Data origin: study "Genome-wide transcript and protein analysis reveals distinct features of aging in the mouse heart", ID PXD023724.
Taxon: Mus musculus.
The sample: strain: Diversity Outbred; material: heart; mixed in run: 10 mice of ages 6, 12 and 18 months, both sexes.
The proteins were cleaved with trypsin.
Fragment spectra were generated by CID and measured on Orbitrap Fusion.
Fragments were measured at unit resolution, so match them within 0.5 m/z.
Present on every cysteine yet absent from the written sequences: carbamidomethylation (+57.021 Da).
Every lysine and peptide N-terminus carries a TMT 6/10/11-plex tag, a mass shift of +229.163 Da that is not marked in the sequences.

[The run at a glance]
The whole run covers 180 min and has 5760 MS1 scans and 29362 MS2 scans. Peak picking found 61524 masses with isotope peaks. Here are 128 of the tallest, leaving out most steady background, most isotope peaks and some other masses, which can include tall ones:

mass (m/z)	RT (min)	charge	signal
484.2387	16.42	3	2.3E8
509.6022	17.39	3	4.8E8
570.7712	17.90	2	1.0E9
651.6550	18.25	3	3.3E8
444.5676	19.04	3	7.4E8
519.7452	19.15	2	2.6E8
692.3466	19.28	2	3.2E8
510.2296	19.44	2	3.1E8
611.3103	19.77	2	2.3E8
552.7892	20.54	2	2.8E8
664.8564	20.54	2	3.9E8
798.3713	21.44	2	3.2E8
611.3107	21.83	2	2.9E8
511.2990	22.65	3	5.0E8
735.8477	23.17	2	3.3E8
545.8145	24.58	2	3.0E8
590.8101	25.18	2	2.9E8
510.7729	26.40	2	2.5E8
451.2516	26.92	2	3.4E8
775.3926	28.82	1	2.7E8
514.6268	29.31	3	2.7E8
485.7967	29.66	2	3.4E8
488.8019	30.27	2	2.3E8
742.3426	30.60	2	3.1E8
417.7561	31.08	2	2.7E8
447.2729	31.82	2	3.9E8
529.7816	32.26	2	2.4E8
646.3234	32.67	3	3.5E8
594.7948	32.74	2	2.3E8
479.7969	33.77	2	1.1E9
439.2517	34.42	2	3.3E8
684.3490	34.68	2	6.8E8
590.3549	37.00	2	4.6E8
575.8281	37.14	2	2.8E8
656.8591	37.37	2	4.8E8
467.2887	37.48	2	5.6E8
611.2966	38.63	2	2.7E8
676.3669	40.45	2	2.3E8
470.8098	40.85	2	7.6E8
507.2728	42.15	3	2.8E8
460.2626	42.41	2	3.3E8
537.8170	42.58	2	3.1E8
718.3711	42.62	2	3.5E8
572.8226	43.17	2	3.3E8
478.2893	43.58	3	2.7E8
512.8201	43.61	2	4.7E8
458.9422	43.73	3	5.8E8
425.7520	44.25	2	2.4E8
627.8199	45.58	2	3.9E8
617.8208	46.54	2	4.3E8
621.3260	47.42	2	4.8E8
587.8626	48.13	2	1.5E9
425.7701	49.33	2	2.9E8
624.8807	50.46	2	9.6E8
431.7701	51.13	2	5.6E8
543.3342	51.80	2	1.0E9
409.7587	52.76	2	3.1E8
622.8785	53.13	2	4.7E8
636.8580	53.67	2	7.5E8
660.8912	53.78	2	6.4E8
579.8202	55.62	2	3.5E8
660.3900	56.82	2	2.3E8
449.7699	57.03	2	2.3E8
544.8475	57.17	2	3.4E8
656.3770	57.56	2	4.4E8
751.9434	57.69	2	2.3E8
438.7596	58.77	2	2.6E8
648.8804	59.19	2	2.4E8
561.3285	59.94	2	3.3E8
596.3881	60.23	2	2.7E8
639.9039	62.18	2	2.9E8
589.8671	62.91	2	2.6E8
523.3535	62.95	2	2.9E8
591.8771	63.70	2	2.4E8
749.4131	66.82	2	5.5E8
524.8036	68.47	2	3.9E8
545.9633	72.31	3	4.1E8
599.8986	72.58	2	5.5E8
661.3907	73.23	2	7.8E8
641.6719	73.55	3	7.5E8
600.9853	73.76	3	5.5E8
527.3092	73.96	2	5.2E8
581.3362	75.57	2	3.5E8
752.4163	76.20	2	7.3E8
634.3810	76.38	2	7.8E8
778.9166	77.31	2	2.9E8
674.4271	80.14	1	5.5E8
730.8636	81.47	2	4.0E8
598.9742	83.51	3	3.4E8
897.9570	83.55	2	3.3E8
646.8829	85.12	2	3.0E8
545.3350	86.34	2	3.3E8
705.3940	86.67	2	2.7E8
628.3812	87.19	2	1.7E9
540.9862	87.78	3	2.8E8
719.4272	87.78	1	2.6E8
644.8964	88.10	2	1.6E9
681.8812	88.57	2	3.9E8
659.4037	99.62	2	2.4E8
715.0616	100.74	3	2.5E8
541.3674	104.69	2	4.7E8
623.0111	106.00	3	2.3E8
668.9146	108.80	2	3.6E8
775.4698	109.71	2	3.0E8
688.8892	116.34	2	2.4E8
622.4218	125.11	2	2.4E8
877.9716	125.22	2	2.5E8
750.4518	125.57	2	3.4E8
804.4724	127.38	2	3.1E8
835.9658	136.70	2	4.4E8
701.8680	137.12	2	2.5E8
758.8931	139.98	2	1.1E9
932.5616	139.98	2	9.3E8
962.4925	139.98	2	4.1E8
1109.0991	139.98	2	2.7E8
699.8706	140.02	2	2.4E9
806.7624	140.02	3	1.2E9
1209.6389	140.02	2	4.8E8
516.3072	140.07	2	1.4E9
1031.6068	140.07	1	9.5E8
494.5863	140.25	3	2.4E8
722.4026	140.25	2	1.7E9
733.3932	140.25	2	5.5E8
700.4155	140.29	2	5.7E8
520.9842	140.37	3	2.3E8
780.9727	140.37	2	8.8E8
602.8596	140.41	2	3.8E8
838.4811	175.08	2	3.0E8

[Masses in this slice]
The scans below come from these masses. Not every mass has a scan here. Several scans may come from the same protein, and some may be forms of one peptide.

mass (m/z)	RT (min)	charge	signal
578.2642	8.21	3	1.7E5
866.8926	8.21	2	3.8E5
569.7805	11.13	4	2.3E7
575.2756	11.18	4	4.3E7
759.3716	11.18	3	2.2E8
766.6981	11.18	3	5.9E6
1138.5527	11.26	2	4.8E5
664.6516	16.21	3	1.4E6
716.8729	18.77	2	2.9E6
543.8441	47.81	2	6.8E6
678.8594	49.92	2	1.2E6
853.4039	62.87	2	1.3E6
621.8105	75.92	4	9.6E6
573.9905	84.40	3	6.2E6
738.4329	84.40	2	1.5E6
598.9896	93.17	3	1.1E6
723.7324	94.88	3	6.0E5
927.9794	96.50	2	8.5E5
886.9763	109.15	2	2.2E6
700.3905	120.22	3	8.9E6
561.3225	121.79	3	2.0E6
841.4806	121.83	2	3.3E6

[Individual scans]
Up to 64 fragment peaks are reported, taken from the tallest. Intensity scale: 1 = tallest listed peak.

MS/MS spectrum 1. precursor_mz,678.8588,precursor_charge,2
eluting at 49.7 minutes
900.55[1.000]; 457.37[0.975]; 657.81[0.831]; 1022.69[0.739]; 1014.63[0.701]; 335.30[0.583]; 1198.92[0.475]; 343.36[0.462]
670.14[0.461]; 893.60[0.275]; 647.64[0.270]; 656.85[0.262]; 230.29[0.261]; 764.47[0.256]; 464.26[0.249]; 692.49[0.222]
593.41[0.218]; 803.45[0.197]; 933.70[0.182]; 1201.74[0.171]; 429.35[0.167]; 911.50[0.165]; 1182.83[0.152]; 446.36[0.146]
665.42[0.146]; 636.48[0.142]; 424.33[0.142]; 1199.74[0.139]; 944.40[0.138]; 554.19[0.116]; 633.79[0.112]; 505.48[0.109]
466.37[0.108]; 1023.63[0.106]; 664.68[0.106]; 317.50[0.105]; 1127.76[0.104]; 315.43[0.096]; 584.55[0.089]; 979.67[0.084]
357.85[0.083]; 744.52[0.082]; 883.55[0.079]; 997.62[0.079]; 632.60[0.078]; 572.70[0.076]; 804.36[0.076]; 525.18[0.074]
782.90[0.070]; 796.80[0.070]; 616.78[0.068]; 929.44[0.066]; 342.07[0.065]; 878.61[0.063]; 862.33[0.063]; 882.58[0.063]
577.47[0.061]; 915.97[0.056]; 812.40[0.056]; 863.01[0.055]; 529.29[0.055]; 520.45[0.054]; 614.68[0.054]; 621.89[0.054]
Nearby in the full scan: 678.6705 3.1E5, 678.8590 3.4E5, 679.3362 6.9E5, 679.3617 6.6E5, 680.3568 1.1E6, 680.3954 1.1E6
Labelled peaks:
335.30	y2 +CR
464.26	y3 +E
593.41	y4 +E
803.45	y6 +PI
900.55	y7 +P
1014.63	y8 +N
343.36	b1 +L
457.37	b2 +N
764.47	b5 +PPI
893.60	b6 +E
1022.69	b7 +E
1182.83	b8 +C
446.36	y3-H2O
882.58	y7-H2O
883.55	y7-NH3
997.62	y8-NH3
315.43	a1
429.35	a2
670.14	prec-H2O^2+
804.36	y6 M+1
1023.63	b7 M+1
Sequence: LNPPIEECR, 0.99
From: Cytoplasmic dynein 1 heavy chain 1 (Dync1h1, Q9JHU4)

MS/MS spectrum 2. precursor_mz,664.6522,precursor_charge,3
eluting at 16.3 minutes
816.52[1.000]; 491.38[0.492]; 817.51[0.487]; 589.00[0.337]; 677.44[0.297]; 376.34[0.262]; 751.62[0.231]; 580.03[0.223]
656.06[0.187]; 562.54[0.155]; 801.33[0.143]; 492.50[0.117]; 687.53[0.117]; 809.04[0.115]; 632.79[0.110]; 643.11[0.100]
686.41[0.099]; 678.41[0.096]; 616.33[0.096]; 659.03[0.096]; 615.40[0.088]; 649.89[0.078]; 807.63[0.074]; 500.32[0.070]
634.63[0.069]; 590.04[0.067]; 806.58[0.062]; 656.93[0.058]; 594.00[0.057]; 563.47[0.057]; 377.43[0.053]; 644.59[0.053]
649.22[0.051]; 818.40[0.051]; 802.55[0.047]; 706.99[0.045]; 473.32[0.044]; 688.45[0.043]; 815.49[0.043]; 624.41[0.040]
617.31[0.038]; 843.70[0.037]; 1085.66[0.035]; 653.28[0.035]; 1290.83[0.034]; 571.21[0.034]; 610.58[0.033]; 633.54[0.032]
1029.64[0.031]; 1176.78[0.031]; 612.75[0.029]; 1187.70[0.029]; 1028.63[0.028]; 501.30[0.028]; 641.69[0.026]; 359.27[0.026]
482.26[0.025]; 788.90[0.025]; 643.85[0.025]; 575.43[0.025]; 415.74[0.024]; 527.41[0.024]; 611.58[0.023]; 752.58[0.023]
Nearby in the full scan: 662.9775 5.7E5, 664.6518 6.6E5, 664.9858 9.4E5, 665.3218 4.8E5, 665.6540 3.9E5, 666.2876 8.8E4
Labelled peaks:
376.34	y1 +K
491.38	y2 +D
562.54	y3 +A
677.44	y4 +D
806.58	y5 +E
589.00	y9^2+
653.28	y10^2+ +E
616.33	b3 +EEQ
687.53	b4 +A
816.52	b5 +E
1028.63	b7 +PD
1085.66	b8 +G
594.00	b9^2+ +T
751.62	b12^2+ +EDA
809.04	b13^2+ +D
473.32	y2-H2O
580.03	y9-H2O^2+
377.43	y1 M+1
492.50	y2 M+1
563.47	y3 M+1
617.31	b3 M+1
678.41	y4 M+1
688.45	b4 M+1
Sequence: EEQAEPDGTEDADK, 0.99
From: Myosin-6 (Myh6, Q02566)

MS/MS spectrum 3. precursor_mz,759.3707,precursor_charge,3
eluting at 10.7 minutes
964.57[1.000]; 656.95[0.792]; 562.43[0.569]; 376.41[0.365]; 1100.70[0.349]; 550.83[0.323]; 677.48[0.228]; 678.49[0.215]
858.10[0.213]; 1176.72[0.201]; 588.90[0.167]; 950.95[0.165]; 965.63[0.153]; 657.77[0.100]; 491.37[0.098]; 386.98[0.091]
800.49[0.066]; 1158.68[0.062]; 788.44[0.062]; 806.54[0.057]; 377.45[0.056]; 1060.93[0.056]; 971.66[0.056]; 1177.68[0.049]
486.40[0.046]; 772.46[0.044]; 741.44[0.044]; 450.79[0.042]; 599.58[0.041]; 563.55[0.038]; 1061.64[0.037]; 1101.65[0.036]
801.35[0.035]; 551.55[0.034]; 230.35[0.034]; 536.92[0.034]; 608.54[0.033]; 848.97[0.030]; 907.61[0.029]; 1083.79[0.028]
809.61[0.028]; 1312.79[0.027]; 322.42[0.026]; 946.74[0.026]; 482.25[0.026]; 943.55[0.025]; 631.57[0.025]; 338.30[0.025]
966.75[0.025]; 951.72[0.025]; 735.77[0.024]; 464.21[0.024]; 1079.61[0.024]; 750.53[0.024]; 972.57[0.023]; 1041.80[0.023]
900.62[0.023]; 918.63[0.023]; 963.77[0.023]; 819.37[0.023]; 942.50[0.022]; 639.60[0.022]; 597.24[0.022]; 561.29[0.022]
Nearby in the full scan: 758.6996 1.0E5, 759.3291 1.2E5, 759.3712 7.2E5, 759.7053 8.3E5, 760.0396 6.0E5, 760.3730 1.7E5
Compared with scan 2, this peptide measures about 284.16 Da heavier. Shared peaks include that scan's y1, y2, y3, y4, y5 and y9^2+. Moved by the same mass: that scan's b3 to 900.62 (b5 here), b4 to 971.66 (b6 here), b5 to 1100.70 (b7 here), b7 to 1312.79 (b9 here).
Labelled peaks:
376.41	y1 +K
491.37	y2 +D
562.43	y3 +A
677.48	y4 +D
806.54	y5 +E
907.61	y6 +T
964.57	y7 +G
1079.61	y8 +D
1176.72	y9 +P
588.90	y9^2+
322.42	b3^2+ +QRE
772.46	b4 +E
386.98	b4^2+
900.62	b5 +Q
971.66	b6 +A
1100.70	b7 +E
550.83	b7^2+
599.58	b8^2+ +P
1312.79	b9 +D
656.95	b9^2+
800.49	b12^2+ +GTE
858.10	b13^2+ +D
1061.64	y8-H2O
1158.68	y9-H2O
950.95	b15^2+ or y15-H2O^2+
377.45	y1 M+1
563.55	y3 M+1
965.63	y7 M+1
972.57	b6 M+1
1101.65	b7 M+1
1177.68	y9 M+1
Sequence: QREEQAEPDGTEDADK, 0.99
From: Myosin-6 (Myh6, Q02566)

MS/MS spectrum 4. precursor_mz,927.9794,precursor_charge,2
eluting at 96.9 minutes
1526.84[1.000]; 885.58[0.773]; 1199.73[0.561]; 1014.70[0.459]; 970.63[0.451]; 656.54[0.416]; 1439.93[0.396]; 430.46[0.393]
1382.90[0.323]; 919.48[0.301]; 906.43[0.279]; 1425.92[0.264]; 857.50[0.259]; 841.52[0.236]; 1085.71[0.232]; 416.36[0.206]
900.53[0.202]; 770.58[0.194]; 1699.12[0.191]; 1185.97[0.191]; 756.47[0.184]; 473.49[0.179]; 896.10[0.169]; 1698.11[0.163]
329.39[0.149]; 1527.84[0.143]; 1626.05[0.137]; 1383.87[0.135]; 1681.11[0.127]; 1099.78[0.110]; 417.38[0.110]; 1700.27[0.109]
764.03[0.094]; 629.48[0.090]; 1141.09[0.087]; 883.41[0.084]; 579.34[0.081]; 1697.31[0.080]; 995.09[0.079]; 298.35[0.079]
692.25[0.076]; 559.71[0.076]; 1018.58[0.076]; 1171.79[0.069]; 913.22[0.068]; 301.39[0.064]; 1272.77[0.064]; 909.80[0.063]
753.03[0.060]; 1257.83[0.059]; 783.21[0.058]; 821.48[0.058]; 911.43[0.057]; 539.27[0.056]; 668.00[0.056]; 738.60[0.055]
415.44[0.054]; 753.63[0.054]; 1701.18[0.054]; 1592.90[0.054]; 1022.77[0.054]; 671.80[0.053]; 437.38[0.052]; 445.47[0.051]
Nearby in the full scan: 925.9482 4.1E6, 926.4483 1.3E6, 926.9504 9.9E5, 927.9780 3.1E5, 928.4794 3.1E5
Labelled peaks:
430.46	y4
656.54	y6 +PE
770.58	y7 +N
841.52	y8 +A
970.63	y9 +E
1099.78	y10 +E
1382.90	y12 +PW
692.25	y12^2+
1439.93	y13 +G
1526.84	y14 +S
764.03	y14^2+
329.39	b1 +V
416.36	b2 +S
473.49	b3 +G
756.47	b5 +PW
885.58	b6 +E
1014.70	b7 +E
1085.71	b8 +A
1199.73	b9 +N
1425.92	b11 +PE
1681.11	b14 +ALA
753.63	y7-NH3
738.60	b5-H2O
1592.90	b13-NH3
301.39	a1
445.47	a3
1171.79	a9
919.48	prec-H2O^2+
1383.87	y12 M+1
1527.84	y14 M+1
Sequence: VSGPWEEANPEALAR, 0.99
From: Latent-transforming growth factor beta-binding protein 4 (Ltbp4, Q8K4G1)

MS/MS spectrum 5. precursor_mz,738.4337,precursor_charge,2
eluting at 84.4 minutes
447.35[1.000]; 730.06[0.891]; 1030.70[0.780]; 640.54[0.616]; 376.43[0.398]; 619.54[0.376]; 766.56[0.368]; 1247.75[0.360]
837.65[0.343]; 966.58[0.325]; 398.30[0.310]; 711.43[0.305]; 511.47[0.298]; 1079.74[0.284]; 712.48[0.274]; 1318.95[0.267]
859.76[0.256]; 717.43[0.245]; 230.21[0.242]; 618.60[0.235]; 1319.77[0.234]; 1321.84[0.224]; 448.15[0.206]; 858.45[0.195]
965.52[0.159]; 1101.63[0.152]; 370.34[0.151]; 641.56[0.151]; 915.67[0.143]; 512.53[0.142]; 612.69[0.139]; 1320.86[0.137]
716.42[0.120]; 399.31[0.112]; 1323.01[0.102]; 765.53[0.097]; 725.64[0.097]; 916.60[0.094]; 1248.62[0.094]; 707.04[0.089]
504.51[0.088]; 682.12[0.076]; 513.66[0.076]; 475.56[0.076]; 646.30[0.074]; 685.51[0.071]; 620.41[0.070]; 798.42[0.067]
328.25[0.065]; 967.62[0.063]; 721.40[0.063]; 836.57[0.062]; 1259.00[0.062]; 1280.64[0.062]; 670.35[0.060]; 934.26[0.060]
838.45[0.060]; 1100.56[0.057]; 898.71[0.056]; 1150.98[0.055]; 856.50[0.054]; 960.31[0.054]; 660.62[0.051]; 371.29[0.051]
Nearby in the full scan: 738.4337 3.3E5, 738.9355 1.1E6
Labelled peaks:
376.43	y1 +K
447.35	y2 +A
618.60	y4 +GN
765.53	y5 +F
836.57	y6 +A
965.52	y7 +E
398.30	b2 +PA
511.47	b3 +L
640.54	b4 +E
711.43	b5 +A
858.45	b6 +F
915.67	b7 +G
1100.56	b9 +NA
370.34	a2
399.31	b2 M+1
448.15	y2 M+1
641.56	b4 M+1
916.60	b7 M+1
Sequence: PALEAFGNAK, 0.99
From: Myosin-6 (Myh6, Q02566) (or a close relative)

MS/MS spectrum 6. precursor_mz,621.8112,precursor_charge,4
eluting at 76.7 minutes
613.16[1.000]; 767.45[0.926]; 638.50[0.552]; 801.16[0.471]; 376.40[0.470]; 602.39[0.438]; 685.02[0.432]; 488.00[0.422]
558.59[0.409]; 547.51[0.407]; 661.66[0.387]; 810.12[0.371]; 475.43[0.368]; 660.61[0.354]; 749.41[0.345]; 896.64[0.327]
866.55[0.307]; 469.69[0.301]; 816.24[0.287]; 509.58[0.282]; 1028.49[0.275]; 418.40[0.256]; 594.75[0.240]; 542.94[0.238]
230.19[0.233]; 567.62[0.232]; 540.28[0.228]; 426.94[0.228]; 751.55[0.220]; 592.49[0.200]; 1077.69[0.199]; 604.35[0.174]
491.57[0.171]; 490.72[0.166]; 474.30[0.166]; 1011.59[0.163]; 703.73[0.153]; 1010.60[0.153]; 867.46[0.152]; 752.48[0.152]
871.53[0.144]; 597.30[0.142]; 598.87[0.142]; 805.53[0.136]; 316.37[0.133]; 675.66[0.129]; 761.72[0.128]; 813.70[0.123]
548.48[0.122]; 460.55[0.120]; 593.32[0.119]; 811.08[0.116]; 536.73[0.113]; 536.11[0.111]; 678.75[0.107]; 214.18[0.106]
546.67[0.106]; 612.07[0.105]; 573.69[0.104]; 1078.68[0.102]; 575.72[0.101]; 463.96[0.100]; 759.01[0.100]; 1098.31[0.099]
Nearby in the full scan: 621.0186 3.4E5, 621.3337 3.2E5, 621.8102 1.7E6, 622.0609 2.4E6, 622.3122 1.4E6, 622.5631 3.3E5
Labelled peaks: no assignments
Sequence: unassigned

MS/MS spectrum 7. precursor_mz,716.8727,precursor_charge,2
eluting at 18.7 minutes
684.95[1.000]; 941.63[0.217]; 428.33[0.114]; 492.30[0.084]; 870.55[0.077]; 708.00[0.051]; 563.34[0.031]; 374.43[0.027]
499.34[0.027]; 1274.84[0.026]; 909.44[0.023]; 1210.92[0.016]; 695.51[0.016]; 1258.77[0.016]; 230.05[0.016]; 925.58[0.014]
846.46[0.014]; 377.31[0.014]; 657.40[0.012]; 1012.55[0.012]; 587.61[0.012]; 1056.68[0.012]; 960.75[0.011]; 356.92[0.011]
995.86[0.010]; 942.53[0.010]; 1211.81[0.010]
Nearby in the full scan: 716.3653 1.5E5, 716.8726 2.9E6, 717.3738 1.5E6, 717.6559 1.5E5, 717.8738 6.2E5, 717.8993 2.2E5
Labelled peaks:
374.43	y4
870.55	y10
941.63	y11 +A
377.31	b1 +M[+15.9949]
492.30	b2 +D
563.34	b3 +A
1258.77	b12
708.00	prec-H2O^2+
Sequence: M[+15.9949]DAPVSGGVGAAR, 0.99
From: 3-hydroxyisobutyrate dehydrogenase, mitochondrial (Hibadh, Q99L13)

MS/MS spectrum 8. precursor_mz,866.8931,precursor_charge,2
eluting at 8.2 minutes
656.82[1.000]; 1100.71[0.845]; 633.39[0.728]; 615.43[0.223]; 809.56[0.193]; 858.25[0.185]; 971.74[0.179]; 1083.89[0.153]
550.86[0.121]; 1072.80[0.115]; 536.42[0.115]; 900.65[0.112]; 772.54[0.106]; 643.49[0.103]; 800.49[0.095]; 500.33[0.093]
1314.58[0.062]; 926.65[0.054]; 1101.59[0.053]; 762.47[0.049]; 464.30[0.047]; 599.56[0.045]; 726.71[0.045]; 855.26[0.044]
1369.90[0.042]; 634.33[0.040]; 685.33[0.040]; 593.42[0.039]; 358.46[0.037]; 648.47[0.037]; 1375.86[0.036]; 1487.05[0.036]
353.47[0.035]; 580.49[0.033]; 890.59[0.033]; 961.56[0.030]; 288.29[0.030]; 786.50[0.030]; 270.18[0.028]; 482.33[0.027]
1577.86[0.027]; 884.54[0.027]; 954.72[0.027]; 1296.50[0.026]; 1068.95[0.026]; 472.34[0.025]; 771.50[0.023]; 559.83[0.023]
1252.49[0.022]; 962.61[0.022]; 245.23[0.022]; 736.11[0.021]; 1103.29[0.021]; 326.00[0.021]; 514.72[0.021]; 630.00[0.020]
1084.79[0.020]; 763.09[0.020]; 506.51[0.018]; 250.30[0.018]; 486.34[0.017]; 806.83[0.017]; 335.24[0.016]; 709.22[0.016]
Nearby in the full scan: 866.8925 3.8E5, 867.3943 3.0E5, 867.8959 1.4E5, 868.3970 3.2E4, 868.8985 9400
Relative to scan 3, this peptide measures about 543.32 Da lighter. The peaks in common include scan 3's b4, b5, b6, b7, b7^2+, b9^2+ and b12^2+. Moved by the same mass: that scan's y8 to 536.42 (y5 here), y9 to 633.39 (y6 here).
Labelled peaks:
536.42	y5
633.39	y6 +P
762.47	y7 +E
961.56	y9 +QA
1375.86	y12 +REE
358.46	b1 +Q
643.49	b3 +RE
772.54	b4 +E
900.65	b5 +Q
971.74	b6 +A
1100.71	b7 +E
550.86	b7^2+
656.82	b9^2+ +PD
1369.90	b10 +G
800.49	b12^2+ +TE
245.23	y2-H2O
954.72	b6-NH3
1072.80	a7
615.43	y6-H2O or a3
858.25	prec-H2O^2+
634.33	y6 M+1
962.61	y9 M+1
1101.59	b7 M+1
Sequence: QREEQAEPDGTED, 0.99
From: Myosin-6 (Myh6, Q02566)

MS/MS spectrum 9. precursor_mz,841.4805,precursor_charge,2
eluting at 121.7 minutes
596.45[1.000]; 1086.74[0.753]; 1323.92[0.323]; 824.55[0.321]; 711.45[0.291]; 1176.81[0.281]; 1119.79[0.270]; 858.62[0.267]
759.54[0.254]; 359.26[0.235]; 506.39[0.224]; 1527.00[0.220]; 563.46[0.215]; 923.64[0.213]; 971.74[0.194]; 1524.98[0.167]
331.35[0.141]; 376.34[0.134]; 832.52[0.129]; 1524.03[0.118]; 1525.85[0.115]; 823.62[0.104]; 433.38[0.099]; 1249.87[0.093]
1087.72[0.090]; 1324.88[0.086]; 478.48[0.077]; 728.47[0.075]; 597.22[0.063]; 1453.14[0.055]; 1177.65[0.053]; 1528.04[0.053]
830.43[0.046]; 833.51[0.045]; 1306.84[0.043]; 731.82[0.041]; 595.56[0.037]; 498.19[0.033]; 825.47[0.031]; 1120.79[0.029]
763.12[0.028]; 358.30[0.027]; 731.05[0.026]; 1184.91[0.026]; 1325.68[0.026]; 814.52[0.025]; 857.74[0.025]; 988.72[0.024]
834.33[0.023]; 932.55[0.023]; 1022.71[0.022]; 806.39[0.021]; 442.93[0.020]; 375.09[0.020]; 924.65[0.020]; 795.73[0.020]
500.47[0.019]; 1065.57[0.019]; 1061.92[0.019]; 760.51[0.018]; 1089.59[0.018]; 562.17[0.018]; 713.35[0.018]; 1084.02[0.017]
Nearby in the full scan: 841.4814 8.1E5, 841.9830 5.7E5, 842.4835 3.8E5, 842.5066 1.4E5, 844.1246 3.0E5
Labelled peaks:
376.34	y1 +K
433.38	y2 +G
596.45	y3 +Y
711.45	y4 +D
824.55	y5 +I
923.64	y6 +V
1022.71	y7 +V
1119.79	y8 +P
1176.81	y9 +G
1323.92	y10 +F
359.26	b1 +E
506.39	b2 +F
563.46	b3 +G
759.54	b5 +PV
858.62	b6 +V
971.74	b7 +I
1086.74	b8 +D
1249.87	b9 +Y
358.30	y1-H2O
331.35	a1
478.48	a2
832.52	prec-H2O^2+
760.51	b5 M+1
825.47	y5 M+1
924.65	y6 M+1
1087.72	b8 M+1
1120.79	y8 M+1
1177.65	y9 M+1
1324.88	y10 M+1
Sequence: EFGPVVIDYGK, 0.99
From: Cytoplasmic dynein 1 heavy chain 1 (Dync1h1, Q9JHU4)

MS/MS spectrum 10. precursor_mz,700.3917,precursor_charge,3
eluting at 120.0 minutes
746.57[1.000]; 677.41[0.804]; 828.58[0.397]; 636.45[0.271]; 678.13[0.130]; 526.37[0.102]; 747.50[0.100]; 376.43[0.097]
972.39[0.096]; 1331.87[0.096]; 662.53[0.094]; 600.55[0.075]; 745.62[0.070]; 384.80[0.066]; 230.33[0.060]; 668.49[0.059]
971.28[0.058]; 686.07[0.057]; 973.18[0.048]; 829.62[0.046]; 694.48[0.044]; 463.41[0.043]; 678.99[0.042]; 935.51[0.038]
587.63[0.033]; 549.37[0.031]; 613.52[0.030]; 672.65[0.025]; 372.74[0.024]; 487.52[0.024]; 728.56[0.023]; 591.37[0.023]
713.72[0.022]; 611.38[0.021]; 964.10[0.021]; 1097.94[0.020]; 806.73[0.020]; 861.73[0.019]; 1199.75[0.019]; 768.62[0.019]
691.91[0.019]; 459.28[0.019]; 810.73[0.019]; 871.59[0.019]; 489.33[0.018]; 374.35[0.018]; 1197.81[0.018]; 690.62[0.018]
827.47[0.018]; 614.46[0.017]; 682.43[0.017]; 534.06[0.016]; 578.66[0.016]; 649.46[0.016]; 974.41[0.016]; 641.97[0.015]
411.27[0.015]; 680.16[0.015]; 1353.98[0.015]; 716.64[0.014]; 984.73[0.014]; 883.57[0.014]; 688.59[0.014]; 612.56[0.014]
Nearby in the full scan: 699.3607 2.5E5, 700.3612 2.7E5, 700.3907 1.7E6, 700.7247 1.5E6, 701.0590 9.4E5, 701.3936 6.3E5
Labelled peaks:
376.43	y1 +K
463.41	y2 +S
746.57	y5 +PSV
549.37	y8^2+ +TID[+21.9819]
636.45	y10^2+ +SS
487.52	b3 +GSL
600.55	b4 +L
713.72	b5 +I
828.58	b6 +D
677.41	b11^2+
728.56	y5-H2O
668.49	b11-H2O^2+
747.50	y5 M+1
829.62	b6 M+1
Sequence: GSLLIDSSTIDPSVSK plus a sodium ion in place of a proton (+21.982 Da), site not determined, 0.90
From: 3-hydroxyisobutyrate dehydrogenase, mitochondrial (Hibadh, Q99L13)

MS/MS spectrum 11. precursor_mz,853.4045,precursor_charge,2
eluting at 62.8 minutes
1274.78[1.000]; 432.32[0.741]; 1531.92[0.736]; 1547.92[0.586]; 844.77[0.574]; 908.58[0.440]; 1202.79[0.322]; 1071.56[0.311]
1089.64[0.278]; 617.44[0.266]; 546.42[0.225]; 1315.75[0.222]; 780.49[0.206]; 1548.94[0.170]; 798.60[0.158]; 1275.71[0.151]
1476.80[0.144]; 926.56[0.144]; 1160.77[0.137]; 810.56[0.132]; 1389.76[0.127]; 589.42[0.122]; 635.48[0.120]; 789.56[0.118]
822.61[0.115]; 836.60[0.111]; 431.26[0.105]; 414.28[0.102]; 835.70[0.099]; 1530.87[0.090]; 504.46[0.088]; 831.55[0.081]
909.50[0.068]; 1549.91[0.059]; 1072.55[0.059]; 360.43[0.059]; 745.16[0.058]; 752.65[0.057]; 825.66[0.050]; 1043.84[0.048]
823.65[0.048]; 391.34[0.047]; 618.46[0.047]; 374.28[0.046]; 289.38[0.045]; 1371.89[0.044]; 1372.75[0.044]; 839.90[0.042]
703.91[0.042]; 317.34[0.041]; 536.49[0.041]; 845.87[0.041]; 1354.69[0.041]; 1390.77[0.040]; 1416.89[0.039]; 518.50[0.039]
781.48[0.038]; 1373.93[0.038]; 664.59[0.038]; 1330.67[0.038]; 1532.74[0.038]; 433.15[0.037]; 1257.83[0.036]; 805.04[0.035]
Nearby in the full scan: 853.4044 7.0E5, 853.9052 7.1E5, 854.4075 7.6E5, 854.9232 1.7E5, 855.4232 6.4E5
Labelled peaks:
391.34	y3 +TDR
504.46	y4 +L
635.48	y5 +M
798.60	y6 +Y
926.56	y7 +Q
1089.64	y8 +Y
1160.77	y9 +A
1274.78	y10 +N
1389.76	y11 +D
317.34	b1 +S
432.32	b2 +D
546.42	b3 +N
617.44	b4 +A
780.49	b5 +Y
908.58	b6 +Q
1071.56	b7 +Y
1202.79	b8 +M
1315.75	b9 +L
1416.89	b10 +T
1531.92	b11 +D
374.28	y3-NH3
1257.83	y10-NH3
1371.89	y11-H2O
414.28	b2-H2O
289.38	a1
518.50	a3
589.42	a4
752.65	a5
844.77	prec-H2O^2+
433.15	b2 M+1
1275.71	y10 M+1
1390.77	y11 M+1
1532.74	b11 M+1
Sequence: SDNAYQYMLTDR, 0.99
From: Myosin-6 (Myh6, Q02566) (or a close relative)

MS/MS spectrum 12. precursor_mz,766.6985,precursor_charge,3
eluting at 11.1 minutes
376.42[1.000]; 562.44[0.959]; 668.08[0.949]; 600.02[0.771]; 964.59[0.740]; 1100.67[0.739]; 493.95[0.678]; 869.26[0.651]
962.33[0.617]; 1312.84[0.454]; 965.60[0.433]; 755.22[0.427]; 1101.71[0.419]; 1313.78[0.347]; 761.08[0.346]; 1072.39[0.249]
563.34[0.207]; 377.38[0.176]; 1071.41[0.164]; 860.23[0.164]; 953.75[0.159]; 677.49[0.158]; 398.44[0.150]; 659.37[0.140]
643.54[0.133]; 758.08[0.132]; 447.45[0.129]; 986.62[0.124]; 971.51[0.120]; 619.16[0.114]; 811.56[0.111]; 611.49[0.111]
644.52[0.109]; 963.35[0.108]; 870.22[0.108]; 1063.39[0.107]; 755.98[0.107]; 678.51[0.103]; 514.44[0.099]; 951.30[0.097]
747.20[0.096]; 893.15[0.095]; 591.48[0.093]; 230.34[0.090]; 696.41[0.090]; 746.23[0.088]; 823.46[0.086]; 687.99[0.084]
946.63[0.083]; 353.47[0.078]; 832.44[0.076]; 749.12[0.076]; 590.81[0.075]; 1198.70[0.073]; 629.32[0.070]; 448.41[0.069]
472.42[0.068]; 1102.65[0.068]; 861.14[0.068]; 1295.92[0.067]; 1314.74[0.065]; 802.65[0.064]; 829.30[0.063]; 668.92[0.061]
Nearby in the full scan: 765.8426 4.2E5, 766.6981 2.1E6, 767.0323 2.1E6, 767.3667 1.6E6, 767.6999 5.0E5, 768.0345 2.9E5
Relative to scan 3, this peptide measures about 21.98 Da heavier. Recurring here: scan 3's b7, y1, y3, y4 and y7. Moved by the same mass, divided by the ion's charge: scan 3's b9^2+ to 668.08, b12^2+ to 811.56, b13^2+ to 869.26, y9 to 1198.70, y9^2+ to 600.02.
Labelled peaks:
376.42	y1 +K
562.44	y3 +AD
677.49	y4 +D
964.59	y7 +GTE
1198.70	y9 +PD[+21.9819]
600.02	y9^2+
893.15	y14^2+
514.44	b2 +QR
643.54	b3 +E
1100.67	b7
668.08	b9^2+ +PD[+21.9819]
696.41	b10^2+ +G
747.20	b11^2+ +T
811.56	b12^2+ +E
869.26	b13^2+ +D
962.33	b15^2+ +AD
946.63	y7-H2O
802.65	b12-H2O^2+
860.23	b13-H2O^2+
761.08	prec-H2O^3+
377.38	y1 M+1
563.34	y3 M+1
965.60	y7 M+1
1101.71	b7 M+1
Sequence: QREEQAEPDGTEDADK, carrying a sodium ion in place of a proton (+21.982 Da) at an undetermined site, 0.90
From: Myosin-6 (Myh6, Q02566)

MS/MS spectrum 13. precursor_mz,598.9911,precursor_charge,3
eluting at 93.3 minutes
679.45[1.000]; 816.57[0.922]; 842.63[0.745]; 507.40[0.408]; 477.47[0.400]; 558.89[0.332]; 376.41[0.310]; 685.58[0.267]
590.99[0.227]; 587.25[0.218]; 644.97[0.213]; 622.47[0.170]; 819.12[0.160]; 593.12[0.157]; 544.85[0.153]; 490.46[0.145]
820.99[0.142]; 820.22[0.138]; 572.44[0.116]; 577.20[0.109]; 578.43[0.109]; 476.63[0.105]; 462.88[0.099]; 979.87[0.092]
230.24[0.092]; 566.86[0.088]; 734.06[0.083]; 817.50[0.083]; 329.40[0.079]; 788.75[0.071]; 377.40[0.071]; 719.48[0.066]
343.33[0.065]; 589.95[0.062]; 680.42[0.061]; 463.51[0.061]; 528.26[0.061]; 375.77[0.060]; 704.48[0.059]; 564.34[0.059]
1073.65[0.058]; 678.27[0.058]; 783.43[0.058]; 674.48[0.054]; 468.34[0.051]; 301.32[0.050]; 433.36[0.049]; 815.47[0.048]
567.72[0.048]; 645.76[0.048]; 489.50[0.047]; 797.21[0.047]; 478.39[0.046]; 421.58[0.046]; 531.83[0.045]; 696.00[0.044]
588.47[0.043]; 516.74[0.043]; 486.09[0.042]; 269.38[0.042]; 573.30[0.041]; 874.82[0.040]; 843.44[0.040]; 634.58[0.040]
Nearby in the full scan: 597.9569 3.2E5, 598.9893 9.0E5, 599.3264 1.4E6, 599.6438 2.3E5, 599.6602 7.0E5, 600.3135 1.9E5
Labelled peaks:
376.41	y1 +K
507.40	y2 +M
622.47	y3 +N[+0.9840]
679.45	y4 +G
842.63	y5 +Y
490.46	y6^2+ +H
343.33	b1 +L
572.44	b4 +TGA
685.58	b5 +I
816.57	b6 +M
477.47	b7^2+ +H
558.89	b8^2+ +Y
587.25	b9^2+ +G
644.97	b10^2+ +N[+0.9840]
489.50	y2-H2O
578.43	b9-H2O^2+
593.12	prec-H2O^3+
377.40	y1 M+1
573.30	b4 M+1
680.42	y4 M+1
817.50	b6 M+1
843.44	y5 M+1
Sequence: LTGAIMHYGN[+0.9840]MK, 0.99
From: Myosin-6 (Myh6, Q02566)

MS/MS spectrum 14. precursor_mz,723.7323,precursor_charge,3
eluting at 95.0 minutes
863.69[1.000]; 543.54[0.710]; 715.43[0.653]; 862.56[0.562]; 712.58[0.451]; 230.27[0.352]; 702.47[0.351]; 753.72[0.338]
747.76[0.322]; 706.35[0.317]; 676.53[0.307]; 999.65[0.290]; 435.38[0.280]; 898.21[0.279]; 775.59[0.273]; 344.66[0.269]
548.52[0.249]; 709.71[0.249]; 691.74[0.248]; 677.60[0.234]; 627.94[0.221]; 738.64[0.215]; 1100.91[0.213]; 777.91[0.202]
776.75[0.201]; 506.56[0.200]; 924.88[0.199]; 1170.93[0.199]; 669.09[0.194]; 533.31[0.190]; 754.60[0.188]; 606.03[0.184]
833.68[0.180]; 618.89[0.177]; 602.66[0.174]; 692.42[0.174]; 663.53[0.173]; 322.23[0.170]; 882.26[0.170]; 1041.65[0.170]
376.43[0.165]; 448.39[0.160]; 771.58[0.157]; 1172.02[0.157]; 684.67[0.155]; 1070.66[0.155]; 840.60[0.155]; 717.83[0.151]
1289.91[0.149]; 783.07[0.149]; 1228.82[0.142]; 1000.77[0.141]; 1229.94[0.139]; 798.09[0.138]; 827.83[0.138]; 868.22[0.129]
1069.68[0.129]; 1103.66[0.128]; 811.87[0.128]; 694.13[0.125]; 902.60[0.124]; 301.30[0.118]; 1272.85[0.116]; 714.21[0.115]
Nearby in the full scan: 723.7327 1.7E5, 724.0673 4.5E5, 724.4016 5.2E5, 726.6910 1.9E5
Labelled peaks:
322.23	y2 +FR
435.38	y3 +L
548.52	y4 +I
676.53	y5 +Q
775.59	y6 +V
862.56	y7 +S
999.65	y8 +H
1100.91	y9 +T
1228.82	y10 +Q
543.54	b3 +SPE
753.72	b5 +PI
840.60	b6 +S
1069.68	b8 +TQ
747.76	b12^2+
811.87	b13^2+ +Q
868.22	b14^2+ +I
924.88	b15^2+ +L
738.64	b12-H2O^2+
754.60	b5 M+1
1000.77	y8 M+1
1229.94	y10 M+1
Sequence: SPEPISTQTHSVQILFR, 0.99
From: Mannan-binding lectin serine protease 1 (Masp1, P98064)

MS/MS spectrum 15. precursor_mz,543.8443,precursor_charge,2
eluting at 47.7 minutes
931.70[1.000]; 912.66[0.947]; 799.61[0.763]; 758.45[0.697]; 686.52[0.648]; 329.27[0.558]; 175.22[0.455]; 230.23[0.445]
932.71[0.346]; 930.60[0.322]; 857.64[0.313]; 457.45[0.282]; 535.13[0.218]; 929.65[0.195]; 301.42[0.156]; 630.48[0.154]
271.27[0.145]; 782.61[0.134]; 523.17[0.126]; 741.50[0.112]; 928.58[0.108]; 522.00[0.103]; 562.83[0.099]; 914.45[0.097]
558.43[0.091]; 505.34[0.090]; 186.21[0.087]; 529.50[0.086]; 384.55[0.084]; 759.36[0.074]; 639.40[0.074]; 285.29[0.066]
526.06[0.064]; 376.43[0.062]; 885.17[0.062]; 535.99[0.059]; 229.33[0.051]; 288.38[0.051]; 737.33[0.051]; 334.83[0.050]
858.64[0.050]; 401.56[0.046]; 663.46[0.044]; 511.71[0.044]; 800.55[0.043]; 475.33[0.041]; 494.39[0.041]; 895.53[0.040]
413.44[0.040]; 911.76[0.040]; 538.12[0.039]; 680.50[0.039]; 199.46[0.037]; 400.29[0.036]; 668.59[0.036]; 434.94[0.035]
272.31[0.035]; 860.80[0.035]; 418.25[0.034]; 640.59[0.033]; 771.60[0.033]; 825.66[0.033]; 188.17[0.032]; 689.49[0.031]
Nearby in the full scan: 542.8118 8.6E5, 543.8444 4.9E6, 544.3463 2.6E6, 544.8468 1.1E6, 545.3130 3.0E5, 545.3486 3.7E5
Labelled peaks:
175.22	y1 +R
288.38	y2 +L
529.50	y4 +QL
630.48	y5 +T
758.45	y6 +Q
329.27	b1 +V
457.45	b2 +Q
558.43	b3 +T
686.52	b4 +Q
799.61	b5 +L
912.66	b6 +L
271.27	y2-NH3
741.50	y6-NH3
782.61	b5-NH3
301.42	a1
771.60	a5
535.13	prec-H2O^2+
759.36	y6 M+1
800.55	b5 M+1
Sequence: VQTQLLR, 0.99
From: Integrin alpha-IIb (Itga2b, Q9QUM0)

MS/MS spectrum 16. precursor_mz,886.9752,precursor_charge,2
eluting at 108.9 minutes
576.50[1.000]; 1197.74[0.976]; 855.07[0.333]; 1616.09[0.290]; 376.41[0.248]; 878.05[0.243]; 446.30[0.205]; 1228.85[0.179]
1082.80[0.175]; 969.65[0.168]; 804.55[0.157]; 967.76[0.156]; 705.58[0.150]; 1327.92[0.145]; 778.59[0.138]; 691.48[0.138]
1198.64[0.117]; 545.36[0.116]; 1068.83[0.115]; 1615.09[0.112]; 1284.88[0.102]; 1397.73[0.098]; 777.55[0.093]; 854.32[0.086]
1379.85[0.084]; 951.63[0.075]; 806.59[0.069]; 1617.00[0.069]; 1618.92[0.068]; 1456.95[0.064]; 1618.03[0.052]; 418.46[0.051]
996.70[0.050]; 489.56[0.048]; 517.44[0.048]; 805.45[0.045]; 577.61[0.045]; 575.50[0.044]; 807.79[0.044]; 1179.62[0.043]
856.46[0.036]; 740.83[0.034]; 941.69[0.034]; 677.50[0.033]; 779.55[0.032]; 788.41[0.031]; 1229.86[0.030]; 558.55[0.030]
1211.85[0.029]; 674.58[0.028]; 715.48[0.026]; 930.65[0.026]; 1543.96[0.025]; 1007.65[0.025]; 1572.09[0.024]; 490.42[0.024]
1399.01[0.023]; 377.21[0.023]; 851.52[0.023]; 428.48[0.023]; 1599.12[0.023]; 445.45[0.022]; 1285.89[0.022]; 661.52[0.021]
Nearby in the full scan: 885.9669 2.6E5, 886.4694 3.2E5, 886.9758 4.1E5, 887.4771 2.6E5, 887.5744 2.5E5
Labelled peaks:
376.41	y1 +K
489.56	y2 +L
576.50	y3 +S
691.48	y4 +D
804.55	y5 +L
967.76	y6 +Y
1068.83	y7 +T
1228.85	y8 +C
1327.92	y9 +V
1456.95	y10 +E
446.30	b2 +SE
545.36	b3 +V
705.58	b4 +C
806.59	b5 +T
969.65	b6 +Y
1082.80	b7 +L
1197.74	b8 +D
1284.88	b9 +S
1397.73	b10 +L
558.55	y3-H2O
674.58	y4-NH3
1211.85	y8-NH3
428.48	b2-H2O
788.41	b5-H2O
951.63	b6-H2O
1179.62	b8-H2O
1379.85	b10-H2O
418.46	a2
517.44	a3
677.50	a4
778.59	a5
941.69	a6
878.05	prec-H2O^2+
377.21	y1 M+1
577.61	y3 M+1
805.45	y5 M+1
807.79	b5 M+1
1198.64	b8 M+1
1229.86	y8 M+1
1285.89	b9 M+1
Sequence: SEVCTYLDSLK, 0.99
From: Adenylate kinase isoenzyme 1 (Ak1, Q9R0Y5)

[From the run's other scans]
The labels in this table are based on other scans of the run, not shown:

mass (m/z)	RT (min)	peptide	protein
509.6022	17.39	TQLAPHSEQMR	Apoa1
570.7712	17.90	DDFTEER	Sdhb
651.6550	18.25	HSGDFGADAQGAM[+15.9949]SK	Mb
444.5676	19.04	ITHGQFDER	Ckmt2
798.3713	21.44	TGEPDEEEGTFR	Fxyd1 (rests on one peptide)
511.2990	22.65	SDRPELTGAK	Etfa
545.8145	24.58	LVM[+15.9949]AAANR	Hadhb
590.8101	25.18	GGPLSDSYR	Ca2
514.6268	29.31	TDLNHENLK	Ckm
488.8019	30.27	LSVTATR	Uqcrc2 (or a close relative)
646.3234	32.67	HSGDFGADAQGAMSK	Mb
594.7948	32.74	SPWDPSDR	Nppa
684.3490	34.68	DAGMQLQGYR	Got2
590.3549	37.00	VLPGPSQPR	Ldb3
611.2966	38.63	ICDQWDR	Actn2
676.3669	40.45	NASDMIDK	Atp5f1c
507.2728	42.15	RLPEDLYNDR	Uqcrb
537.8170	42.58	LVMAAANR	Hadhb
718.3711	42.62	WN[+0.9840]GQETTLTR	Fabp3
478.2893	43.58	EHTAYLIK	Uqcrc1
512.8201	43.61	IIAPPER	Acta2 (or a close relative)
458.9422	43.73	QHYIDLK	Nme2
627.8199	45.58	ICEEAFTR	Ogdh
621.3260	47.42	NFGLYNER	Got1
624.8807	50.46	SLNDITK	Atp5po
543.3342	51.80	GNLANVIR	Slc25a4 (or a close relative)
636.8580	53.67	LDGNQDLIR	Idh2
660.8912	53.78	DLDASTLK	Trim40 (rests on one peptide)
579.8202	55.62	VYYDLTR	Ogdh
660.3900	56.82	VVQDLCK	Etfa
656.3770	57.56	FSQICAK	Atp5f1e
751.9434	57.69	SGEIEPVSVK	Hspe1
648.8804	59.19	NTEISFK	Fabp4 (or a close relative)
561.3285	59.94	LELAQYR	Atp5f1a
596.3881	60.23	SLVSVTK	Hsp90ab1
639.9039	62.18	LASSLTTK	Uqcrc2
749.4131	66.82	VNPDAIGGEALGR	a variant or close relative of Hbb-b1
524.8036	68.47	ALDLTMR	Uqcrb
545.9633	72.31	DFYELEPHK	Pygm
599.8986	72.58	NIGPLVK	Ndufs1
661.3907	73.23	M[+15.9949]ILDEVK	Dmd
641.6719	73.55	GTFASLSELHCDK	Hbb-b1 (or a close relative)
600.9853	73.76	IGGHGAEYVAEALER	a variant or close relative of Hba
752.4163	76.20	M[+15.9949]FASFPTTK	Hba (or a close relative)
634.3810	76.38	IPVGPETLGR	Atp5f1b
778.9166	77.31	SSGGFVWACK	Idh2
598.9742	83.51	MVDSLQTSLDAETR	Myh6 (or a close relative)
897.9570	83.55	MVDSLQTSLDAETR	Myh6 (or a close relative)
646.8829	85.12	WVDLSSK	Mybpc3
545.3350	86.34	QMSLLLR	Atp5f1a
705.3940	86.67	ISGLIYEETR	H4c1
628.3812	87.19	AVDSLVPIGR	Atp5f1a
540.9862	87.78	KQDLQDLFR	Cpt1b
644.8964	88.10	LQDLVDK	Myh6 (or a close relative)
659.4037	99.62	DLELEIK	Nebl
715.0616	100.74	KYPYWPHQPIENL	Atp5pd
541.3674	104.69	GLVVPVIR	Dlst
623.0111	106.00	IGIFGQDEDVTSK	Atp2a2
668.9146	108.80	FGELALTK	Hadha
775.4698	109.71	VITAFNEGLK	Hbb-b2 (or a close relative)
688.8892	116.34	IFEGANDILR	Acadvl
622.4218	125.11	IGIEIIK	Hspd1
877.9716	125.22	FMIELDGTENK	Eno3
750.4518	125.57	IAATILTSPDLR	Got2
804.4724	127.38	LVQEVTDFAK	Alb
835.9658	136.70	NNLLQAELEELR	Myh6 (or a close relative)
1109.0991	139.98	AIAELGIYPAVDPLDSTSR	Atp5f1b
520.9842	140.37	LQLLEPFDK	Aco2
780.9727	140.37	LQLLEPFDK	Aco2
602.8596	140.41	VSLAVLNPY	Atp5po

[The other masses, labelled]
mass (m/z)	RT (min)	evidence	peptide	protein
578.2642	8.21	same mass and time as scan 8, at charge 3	QREEQAEPDGTED	Myh6
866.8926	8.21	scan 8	QREEQAEPDGTED	Myh6
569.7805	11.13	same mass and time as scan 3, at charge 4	QREEQAEPDGTEDADK	Myh6
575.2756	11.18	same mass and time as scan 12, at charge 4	QREEQAEPDGTEDADK with a sodium ion in place of a proton (+21.982 Da); the site is not settled	Myh6
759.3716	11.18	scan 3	QREEQAEPDGTEDADK	Myh6
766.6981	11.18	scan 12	QREEQAEPDGTEDADK with a sodium ion in place of a proton (+21.982 Da) (unlocalised)	Myh6
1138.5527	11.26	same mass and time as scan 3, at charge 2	QREEQAEPDGTEDADK	Myh6
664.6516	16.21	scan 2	EEQAEPDGTEDADK	Myh6
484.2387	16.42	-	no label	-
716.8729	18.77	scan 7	M[+15.9949]DAPVSGGVGAAR	Hibadh
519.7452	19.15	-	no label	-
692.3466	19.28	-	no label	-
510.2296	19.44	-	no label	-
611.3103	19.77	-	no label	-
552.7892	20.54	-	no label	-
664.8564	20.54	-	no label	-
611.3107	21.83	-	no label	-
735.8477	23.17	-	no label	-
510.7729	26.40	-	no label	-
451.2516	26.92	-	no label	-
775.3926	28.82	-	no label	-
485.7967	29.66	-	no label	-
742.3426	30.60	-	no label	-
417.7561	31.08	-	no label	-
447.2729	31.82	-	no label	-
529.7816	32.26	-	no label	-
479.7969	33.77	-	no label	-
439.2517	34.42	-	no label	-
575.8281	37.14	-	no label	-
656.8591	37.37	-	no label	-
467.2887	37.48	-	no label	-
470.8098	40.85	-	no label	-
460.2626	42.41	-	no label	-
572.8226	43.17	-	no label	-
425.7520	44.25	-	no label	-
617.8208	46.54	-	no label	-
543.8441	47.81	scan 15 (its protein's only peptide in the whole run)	VQTQLLR	Itga2b (rests on one peptide)
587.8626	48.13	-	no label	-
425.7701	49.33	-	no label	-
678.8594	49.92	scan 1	LNPPIEECR	Dync1h1
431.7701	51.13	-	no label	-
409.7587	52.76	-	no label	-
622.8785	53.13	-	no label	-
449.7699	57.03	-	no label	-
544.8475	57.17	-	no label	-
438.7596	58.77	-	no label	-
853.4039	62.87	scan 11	SDNAYQYMLTDR	Myh6 (or a close relative)
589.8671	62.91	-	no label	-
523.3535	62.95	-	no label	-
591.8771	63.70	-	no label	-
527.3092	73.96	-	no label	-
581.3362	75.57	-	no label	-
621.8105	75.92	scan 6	no label	-
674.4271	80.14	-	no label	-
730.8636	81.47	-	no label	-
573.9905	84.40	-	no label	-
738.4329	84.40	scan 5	PALEAFGNAK	Myh6 (or a close relative)
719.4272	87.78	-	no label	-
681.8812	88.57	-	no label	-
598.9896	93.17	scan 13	LTGAIMHYGN[+0.9840]MK	Myh6
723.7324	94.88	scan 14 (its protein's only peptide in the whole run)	SPEPISTQTHSVQILFR	Masp1 (rests on one peptide)
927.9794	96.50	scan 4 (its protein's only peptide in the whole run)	VSGPWEEANPEALAR	Ltbp4 (rests on one peptide)
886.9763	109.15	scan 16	SEVCTYLDSLK	Ak1
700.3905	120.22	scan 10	GSLLIDSSTIDPSVSK, carrying a sodium ion in place of a proton (+21.982 Da) at an undetermined site	Hibadh
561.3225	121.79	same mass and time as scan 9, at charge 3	EFGPVVIDYGK	Dync1h1
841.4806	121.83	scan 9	EFGPVVIDYGK	Dync1h1
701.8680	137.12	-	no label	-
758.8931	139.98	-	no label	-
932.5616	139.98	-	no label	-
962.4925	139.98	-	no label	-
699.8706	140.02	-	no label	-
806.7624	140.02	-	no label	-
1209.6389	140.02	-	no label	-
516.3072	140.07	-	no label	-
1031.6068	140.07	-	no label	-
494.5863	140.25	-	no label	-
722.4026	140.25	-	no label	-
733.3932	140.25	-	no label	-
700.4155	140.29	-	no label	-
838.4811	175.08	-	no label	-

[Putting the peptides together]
- Scans 1 and 9: 2 peptides of Cytoplasmic dynein 1 heavy chain 1 (Dync1h1, Q9JHU4). These scans cover residues 969-977 and 1099-1109 of its 4644 residues.
- Scans 2, 3, 5, 8, 11, 12 and 13: 6 peptides of Myosin-6 (Myh6, Q02566). These scans cover residues 158-169, 226-235, 353-364 and 369-384 of its 1938 residues. 2 of the peptides could also come from a close relative.
- Scans 7 and 10: 2 peptides of 3-hydroxyisobutyrate dehydrogenase, mitochondrial (Hibadh, Q99L13). These scans cover residues 125-140 and 154-166 of its 335 residues.